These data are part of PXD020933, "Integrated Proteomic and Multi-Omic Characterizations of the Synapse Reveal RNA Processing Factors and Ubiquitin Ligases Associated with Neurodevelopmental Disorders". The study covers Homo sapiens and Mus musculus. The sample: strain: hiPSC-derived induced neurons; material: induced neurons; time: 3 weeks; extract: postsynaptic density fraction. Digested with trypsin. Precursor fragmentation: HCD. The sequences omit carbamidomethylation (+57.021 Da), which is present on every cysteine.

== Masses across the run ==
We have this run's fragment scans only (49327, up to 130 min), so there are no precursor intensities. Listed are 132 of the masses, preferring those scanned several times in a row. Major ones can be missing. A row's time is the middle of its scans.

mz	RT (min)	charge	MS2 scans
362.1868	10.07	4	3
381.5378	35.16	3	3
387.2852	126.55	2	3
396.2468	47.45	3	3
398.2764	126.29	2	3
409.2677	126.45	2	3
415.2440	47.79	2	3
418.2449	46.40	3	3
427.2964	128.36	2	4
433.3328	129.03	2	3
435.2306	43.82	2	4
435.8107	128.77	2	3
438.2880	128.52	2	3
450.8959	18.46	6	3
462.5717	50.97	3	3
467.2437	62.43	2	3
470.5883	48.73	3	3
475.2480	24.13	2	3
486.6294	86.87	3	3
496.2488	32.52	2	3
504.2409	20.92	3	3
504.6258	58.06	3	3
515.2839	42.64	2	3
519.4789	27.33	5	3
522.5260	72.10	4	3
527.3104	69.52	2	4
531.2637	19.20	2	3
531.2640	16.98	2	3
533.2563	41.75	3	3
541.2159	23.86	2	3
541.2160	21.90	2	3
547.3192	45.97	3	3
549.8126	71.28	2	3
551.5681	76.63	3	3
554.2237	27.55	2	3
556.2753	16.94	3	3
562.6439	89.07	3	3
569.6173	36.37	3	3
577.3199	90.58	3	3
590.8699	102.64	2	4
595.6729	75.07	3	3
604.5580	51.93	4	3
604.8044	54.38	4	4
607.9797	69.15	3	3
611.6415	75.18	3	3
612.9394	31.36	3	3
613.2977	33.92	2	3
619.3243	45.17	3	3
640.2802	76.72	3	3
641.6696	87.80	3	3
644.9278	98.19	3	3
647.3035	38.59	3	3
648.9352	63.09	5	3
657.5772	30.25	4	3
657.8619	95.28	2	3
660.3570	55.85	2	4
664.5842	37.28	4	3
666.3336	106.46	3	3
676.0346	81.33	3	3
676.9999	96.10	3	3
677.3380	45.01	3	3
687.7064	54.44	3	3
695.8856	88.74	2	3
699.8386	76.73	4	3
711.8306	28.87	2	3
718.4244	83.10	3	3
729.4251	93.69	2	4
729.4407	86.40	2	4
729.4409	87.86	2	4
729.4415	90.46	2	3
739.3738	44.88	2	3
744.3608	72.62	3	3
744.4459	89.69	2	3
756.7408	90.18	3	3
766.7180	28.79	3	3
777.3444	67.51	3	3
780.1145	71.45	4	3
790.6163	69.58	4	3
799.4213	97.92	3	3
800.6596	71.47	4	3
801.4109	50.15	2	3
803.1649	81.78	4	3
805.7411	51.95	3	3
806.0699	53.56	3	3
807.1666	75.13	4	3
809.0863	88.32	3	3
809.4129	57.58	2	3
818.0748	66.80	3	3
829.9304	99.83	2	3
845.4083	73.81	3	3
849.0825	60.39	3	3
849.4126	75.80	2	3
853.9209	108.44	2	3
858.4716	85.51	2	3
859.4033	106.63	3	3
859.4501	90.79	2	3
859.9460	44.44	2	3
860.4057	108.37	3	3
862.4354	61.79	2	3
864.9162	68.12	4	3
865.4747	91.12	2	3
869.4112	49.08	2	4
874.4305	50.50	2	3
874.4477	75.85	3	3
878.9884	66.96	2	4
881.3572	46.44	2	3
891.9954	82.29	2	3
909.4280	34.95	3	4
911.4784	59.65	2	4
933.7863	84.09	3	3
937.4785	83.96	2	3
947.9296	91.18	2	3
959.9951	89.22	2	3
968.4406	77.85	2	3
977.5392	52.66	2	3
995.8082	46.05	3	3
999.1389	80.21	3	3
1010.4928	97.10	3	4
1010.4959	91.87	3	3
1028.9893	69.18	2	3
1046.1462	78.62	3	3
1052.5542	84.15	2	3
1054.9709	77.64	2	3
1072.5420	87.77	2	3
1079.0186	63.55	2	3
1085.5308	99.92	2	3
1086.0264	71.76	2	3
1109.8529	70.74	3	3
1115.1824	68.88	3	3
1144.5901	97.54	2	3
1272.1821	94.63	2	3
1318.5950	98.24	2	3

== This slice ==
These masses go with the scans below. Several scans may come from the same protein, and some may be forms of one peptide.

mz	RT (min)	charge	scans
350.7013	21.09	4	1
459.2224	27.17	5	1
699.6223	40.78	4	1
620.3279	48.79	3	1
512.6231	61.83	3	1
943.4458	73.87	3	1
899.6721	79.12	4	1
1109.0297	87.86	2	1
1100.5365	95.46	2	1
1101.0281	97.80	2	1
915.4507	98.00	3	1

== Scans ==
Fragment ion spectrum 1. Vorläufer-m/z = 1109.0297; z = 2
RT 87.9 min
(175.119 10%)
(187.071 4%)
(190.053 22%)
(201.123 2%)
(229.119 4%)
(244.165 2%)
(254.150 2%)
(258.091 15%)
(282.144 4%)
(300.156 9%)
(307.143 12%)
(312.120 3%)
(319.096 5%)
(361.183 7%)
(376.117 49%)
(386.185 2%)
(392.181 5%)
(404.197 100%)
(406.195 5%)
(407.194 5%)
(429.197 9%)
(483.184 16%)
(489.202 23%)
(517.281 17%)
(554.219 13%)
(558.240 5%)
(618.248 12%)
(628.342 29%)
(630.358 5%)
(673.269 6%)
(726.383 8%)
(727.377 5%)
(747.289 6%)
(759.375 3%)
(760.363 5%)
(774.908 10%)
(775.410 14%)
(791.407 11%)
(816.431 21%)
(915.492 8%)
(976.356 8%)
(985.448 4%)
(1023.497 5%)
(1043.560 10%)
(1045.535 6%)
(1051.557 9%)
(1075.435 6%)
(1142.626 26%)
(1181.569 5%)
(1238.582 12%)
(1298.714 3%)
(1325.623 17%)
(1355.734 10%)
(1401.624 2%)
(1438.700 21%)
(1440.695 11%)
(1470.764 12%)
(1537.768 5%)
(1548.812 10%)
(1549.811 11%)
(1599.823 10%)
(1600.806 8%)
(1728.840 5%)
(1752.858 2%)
Ranked matches:
1) [Carbamyl]-M[Oxidation]EGLEENGGVVQVGELLPCK (confidence 80%)
From: Zinc finger C2HC domain-containing protein 1A (ZC2HC1A, Q96GY0), if the peptide is right
Annotated peaks:
ion	m/z
int(EGL-H2O)	282.144
int(EGL)	300.156
y2	307.143
y3-H2O	386.185
y3	404.197
int(EGLE)	429.197
y4	517.281
y5	630.358
y14-H2O²⁺	726.383
y15-NH3²⁺	791.407
y7	816.431
y8	915.492
b9	976.356
y9	1043.560
b10	1075.435
y10	1142.626
y12	1298.714
y13	1355.734
b13	1401.624

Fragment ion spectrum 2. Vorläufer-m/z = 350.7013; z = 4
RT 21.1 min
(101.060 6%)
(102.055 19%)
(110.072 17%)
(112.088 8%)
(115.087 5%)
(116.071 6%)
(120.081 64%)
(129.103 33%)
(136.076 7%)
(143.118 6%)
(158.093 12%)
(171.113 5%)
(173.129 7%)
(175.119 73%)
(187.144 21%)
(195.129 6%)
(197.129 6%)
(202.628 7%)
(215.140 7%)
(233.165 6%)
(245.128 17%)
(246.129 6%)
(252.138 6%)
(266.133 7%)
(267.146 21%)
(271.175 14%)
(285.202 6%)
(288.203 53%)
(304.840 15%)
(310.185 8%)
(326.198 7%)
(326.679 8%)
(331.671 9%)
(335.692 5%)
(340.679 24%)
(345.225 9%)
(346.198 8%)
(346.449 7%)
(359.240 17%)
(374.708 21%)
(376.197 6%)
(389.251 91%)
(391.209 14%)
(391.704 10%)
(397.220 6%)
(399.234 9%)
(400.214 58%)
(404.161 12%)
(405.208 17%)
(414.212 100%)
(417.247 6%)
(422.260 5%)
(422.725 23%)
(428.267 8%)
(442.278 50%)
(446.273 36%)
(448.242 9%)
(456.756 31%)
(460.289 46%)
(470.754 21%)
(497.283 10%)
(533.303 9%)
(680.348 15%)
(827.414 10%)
Ranked matches:
1) RKHEEFIATIR (confidence 99%)
From: Zinc finger C2HC domain-containing protein 1A (ZC2HC1A, Q96GY0)
Annotated peaks:
ion	m/z
imm(E)	102.055
imm(H)	110.072
imm(R-NH3)	112.088
imm(F)	120.081
y1-NH3	158.093
y1	175.119
int(TI-CO)	187.144
y3²⁺	195.129
int(TI-H2O)	197.129
b3-H2O²⁺	202.628
int(TI)	215.140
y2-NH3	271.175
b2	285.202
y2	288.203
b5-H2O²⁺	331.671
b5²⁺	340.679
precursor-H2O⁴⁺	346.198
precursor-H2O⁴⁺ iso1	346.449
y3	389.251
b6-H2O²⁺	405.208
b6²⁺	414.212
b3	422.260
y4-H2O	442.278
y4	460.289
b7²⁺	470.754
b5	680.348
b6	827.414

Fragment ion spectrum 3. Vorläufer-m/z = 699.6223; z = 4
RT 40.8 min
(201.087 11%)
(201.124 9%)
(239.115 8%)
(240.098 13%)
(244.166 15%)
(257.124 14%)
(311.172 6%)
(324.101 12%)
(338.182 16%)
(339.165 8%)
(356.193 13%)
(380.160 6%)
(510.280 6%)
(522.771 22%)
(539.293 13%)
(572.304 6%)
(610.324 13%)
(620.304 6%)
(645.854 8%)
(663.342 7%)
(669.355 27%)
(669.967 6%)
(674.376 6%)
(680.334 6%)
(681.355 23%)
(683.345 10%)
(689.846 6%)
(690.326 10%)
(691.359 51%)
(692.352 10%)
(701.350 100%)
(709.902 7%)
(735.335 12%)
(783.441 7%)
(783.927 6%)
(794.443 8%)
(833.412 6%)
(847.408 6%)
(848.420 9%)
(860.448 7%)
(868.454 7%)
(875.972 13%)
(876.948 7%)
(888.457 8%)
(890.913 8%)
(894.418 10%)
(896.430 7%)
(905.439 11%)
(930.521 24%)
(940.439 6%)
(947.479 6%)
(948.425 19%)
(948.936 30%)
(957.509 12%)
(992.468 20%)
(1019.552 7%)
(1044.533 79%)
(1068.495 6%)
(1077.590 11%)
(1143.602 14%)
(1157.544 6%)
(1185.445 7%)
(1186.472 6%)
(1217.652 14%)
Ranked matches:
1) KKGAIVTISSGSCCKPTPQLAAFSASK isolated at M+1 (confidence 90%)
From: Inactive hydroxysteroid dehydrogenase-like protein 1 (HSDL1, Q3SXM5)
Annotated peaks:
ion	m/z
y10²⁺	510.280
y5	539.293
y6	610.324
y7-H2O	663.342
y7	681.355
y8	794.443
y15²⁺	833.412
b17²⁺	888.457
y17-H2O²⁺	896.430
y17²⁺	905.439
y18-NH3²⁺	940.439
y18²⁺	948.936
y19²⁺	992.468
y10	1019.552
y12	1217.652

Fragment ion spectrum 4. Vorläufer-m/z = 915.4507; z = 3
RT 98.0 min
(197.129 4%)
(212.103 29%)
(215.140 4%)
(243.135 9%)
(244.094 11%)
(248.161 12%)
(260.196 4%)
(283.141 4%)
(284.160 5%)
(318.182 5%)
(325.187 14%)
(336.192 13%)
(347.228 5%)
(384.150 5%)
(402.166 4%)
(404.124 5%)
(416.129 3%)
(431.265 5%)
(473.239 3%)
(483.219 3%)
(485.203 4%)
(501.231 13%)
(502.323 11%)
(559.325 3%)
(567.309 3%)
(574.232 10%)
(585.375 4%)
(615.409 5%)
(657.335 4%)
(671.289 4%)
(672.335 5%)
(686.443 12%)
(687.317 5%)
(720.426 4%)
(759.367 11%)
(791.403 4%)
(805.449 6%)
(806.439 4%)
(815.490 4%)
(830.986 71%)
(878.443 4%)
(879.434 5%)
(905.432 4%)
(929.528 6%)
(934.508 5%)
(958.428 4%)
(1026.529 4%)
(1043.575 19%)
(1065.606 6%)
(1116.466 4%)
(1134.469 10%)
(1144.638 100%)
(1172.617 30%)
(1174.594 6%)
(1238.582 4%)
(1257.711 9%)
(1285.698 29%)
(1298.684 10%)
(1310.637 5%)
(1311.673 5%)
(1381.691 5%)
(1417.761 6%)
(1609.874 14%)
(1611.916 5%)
Ranked matches: no reliable match

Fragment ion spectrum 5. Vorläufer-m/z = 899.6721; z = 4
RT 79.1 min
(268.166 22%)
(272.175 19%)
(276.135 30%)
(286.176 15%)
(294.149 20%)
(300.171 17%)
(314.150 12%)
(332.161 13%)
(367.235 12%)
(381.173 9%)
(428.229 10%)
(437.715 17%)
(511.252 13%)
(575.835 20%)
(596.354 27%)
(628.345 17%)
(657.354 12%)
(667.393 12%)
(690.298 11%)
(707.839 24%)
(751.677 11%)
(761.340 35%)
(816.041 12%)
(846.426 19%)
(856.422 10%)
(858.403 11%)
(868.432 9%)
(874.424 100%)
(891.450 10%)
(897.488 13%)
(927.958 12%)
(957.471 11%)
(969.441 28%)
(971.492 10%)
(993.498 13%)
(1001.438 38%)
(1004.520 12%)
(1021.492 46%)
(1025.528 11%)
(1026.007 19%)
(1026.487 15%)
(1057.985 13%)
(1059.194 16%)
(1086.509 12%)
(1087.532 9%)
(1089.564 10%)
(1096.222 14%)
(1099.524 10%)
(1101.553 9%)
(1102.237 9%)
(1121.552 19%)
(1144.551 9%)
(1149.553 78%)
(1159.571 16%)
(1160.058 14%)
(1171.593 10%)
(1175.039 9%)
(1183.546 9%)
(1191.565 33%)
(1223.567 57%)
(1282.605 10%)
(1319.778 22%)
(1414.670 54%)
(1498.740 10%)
Ranked matches: no confident match

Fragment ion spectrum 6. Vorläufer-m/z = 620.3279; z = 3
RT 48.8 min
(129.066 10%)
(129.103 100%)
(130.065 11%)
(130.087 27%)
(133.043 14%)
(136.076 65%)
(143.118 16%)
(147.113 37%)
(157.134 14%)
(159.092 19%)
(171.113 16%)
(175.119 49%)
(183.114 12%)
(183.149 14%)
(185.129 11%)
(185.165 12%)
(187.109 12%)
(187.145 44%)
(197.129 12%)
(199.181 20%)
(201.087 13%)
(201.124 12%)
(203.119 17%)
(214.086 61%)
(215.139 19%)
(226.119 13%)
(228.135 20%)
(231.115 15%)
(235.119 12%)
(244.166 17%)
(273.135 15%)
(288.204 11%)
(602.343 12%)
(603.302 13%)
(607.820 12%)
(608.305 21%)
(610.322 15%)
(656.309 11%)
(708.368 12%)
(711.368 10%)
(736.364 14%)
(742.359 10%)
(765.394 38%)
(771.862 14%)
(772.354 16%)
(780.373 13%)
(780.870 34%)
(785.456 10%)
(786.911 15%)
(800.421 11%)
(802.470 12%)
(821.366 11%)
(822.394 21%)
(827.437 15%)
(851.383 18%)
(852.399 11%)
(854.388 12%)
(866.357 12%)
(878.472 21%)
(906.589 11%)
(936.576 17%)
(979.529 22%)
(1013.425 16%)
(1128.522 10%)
Ranked matches:
1) QVLHETGFSTELDRVK (confidence 90%)
From: Hydrocephalus-inducing protein (Hydin, Q80W93, Mus musculus)
Annotated peaks:
ion	m/z
y1-H2O	129.103
y1-NH3	130.087
y1	147.113
b2	228.135
b6	708.368
b7	765.394

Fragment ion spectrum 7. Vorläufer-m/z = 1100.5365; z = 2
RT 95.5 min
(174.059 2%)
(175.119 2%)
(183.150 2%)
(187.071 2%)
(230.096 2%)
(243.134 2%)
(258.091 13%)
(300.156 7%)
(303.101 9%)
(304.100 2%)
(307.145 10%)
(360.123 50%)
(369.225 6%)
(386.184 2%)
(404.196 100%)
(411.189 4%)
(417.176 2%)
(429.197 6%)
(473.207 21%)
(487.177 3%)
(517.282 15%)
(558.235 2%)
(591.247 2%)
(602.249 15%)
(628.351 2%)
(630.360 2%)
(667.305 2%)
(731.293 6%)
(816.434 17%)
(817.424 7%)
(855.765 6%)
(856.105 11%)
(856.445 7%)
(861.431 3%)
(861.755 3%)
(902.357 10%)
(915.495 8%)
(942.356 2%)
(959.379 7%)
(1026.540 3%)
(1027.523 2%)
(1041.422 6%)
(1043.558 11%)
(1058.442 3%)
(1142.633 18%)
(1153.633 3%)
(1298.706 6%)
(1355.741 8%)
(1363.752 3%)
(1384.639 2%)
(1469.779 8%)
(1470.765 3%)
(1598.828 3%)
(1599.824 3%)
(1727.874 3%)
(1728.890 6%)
Ranked matches:
1) [Acetyl]-MEGLEENGGVVQVGELLPCK (confidence 99%)
From: Zinc finger C2HC domain-containing protein 1A (ZC2HC1A, Q96GY0)
Annotated peaks:
ion	m/z
b1	174.059
int(EG)	187.071
int(PC-CO)	230.096
int(LE)	243.134
int(PC)	258.091
int(EGL)	300.156
b2	303.101
y2	307.145
b3	360.123
y3-H2O	386.184
y3	404.196
int(EGLE)	429.197
b4	473.207
y4	517.282
b5	602.249
y5	630.360
b6	731.293
y7	816.434
b8	902.357
y8	915.495
b9-NH3	942.356
b9	959.379
y9-NH3	1026.540
b10-NH3	1041.422
y9	1043.558
b10	1058.442
y10	1142.633
y12	1298.706
y13	1355.741
b13	1384.639
y14	1469.779
y15	1598.828
y15 iso1	1599.824
y16	1727.874

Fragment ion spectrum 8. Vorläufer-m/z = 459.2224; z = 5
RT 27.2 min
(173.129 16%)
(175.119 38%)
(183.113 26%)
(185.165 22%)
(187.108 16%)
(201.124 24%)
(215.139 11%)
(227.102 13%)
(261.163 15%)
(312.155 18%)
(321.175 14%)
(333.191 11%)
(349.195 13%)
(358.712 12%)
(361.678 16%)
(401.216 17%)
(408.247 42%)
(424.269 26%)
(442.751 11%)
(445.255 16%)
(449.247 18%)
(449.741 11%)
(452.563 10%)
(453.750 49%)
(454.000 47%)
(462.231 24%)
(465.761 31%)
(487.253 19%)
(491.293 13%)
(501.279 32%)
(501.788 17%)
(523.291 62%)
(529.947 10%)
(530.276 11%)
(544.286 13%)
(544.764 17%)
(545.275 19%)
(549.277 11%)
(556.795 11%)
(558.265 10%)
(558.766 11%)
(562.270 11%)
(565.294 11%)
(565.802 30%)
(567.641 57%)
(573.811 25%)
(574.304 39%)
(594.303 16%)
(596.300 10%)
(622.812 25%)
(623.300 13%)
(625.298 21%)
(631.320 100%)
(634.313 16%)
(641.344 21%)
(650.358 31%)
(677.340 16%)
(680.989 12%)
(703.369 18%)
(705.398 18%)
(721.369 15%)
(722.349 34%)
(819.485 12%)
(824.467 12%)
Ranked matches:
1) FNENAADRHINFCKEQAAR isolated at M+1 (confidence 50%)
From: Zinc finger C2HC domain-containing protein 1A (ZC2HC1A, Q96GY0), if the peptide is right
Annotated peaks:
ion	m/z
y1	175.119
y4	445.255
y9²⁺	562.270
y5	574.304
y15³⁺	596.300
y16³⁺	634.313

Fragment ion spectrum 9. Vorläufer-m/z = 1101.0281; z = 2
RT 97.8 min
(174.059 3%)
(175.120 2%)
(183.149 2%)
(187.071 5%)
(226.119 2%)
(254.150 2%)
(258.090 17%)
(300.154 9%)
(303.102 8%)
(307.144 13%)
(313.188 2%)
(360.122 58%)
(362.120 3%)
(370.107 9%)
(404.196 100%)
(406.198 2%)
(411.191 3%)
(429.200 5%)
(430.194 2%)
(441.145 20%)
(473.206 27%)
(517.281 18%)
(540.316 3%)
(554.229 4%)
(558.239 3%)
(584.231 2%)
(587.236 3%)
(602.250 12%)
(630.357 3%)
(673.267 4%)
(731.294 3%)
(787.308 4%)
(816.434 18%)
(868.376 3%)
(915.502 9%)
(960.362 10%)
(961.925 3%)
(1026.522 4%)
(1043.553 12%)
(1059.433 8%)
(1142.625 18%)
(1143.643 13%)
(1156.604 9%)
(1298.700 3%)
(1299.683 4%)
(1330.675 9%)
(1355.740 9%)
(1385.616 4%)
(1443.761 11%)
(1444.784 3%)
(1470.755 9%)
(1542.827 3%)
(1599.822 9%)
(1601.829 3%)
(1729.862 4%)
Relative to scan 7, the neutral mass is about 0.98 Da heavier. Recurring here: scan 7's y4, y5, y7, y8, y9, y10, y12 and y13. Shifted by that mass: scan 7's b9 to 960.362, b10 to 1059.433, b13 to 1385.616.
Ranked matches:
1) [Carbamyl]-MEGLEENGGVVQVGELLPCK (confidence 85%)
From: Zinc finger C2HC domain-containing protein 1A (ZC2HC1A, Q96GY0)
Annotated peaks:
ion	m/z
int(EG)	187.071
int(PC)	258.090
int(EGL)	300.154
y2	307.144
int(GGVV)	313.188
y3	404.196
int(EGLE)	429.200
y4	517.281
y5	630.357
y7	816.434
y8	915.502
b9	960.362
y9-NH3	1026.522
y9	1043.553
b10	1059.433
y10	1142.625
y12	1298.700
y13	1355.740
b13	1385.616

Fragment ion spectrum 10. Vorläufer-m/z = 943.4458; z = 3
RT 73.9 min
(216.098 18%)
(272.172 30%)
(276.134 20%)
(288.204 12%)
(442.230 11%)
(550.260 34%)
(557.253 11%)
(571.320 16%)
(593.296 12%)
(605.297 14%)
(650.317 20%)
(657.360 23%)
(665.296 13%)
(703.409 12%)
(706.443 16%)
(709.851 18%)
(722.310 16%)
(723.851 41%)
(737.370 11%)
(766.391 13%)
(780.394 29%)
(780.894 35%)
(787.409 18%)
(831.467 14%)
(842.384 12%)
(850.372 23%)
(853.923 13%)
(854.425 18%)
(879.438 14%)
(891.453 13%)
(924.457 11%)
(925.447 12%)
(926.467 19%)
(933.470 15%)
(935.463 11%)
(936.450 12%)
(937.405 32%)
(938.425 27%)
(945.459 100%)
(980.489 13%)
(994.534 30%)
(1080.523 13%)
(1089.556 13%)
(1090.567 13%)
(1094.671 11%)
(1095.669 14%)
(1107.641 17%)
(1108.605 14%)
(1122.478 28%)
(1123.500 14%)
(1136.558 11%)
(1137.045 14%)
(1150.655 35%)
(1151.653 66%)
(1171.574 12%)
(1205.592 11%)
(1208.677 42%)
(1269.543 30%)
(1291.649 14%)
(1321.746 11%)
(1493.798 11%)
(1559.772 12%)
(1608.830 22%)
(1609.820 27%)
Ranked matches:
1) SQSEKQTYLEEMHLEDATRFCPK isolated at M+1 (confidence 50%)
From: Rho guanine nucleotide exchange factor 33 (Arhgef33, Q8BW86, Mus musculus), if the peptide is right
Annotated peaks:
ion	m/z
b2	216.098
y4²⁺	276.134
y20³⁺	842.384
y7	879.438
precursor-NH3³⁺	937.405
y15²⁺	938.425
y9	1123.500

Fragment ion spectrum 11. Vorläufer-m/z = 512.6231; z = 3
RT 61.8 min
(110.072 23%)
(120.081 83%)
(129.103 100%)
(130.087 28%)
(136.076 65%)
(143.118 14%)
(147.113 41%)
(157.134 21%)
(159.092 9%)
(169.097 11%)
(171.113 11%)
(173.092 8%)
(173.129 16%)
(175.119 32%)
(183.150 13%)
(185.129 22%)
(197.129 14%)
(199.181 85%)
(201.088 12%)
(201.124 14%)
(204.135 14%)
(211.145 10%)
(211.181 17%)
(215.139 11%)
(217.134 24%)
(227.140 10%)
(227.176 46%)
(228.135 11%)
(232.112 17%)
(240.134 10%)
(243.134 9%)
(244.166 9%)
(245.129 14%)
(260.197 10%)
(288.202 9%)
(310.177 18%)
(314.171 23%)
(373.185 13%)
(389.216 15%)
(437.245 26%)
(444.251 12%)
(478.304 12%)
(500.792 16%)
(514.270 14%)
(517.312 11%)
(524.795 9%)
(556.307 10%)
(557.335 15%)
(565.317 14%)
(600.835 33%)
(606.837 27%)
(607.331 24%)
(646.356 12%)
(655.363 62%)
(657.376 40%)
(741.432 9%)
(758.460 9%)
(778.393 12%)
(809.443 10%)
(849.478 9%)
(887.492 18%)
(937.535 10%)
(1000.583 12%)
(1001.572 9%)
Ranked matches:
1) [Acetyl]-ALPFQKELEKYK (confidence 99%)
From: Tropomodulin-2 (TMOD2, Q9NZR1)
Annotated peaks:
ion	m/z
imm(F)	120.081
y1-H2O	129.103
y1-NH3	130.087
imm(Y)	136.076
y1	147.113
b2	227.140
y2	310.177
int(PFQ)	373.185
y10³⁺	437.245
y9²⁺	606.837
y10-H2O²⁺	646.356
y10²⁺	655.363
y6	809.443
y7	937.535

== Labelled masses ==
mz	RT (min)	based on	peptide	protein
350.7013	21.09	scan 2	RKHEEFIATIR	ZC2HC1A
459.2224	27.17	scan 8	FNENAADRHINFCKEQAAR isolated at M+1 (only a guess)	ZC2HC1A, if the peptide is right
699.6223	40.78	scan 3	KKGAIVTISSGSCCKPTPQLAAFSASK isolated at M+1	HSDL1
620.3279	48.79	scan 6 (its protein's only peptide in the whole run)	QVLHETGFSTELDRVK	Hydin (rests on one peptide)
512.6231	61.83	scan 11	[Acetyl]-ALPFQKELEKYK	TMOD2
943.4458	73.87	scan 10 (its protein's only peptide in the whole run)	SQSEKQTYLEEMHLEDATRFCPK isolated at M+1 (uncertain)	Arhgef33, if the peptide is right (rests on one peptide)
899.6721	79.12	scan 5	unassigned	-
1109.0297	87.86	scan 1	[Carbamyl]-M[Oxidation]EGLEENGGVVQVGELLPCK (uncertain)	ZC2HC1A, if the peptide is right
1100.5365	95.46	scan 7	[Acetyl]-MEGLEENGGVVQVGELLPCK	ZC2HC1A
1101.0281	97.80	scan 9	[Carbamyl]-MEGLEENGGVVQVGELLPCK	ZC2HC1A
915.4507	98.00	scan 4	unassigned	-

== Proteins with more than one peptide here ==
- Scans 2, 7 and 9: 2 peptides of Zinc finger C2HC domain-containing protein 1A (ZC2HC1A, Q96GY0). These scans cover residues 1-20 and 82-92 of its 325 residues. Scans 1 and 8 may belong here too.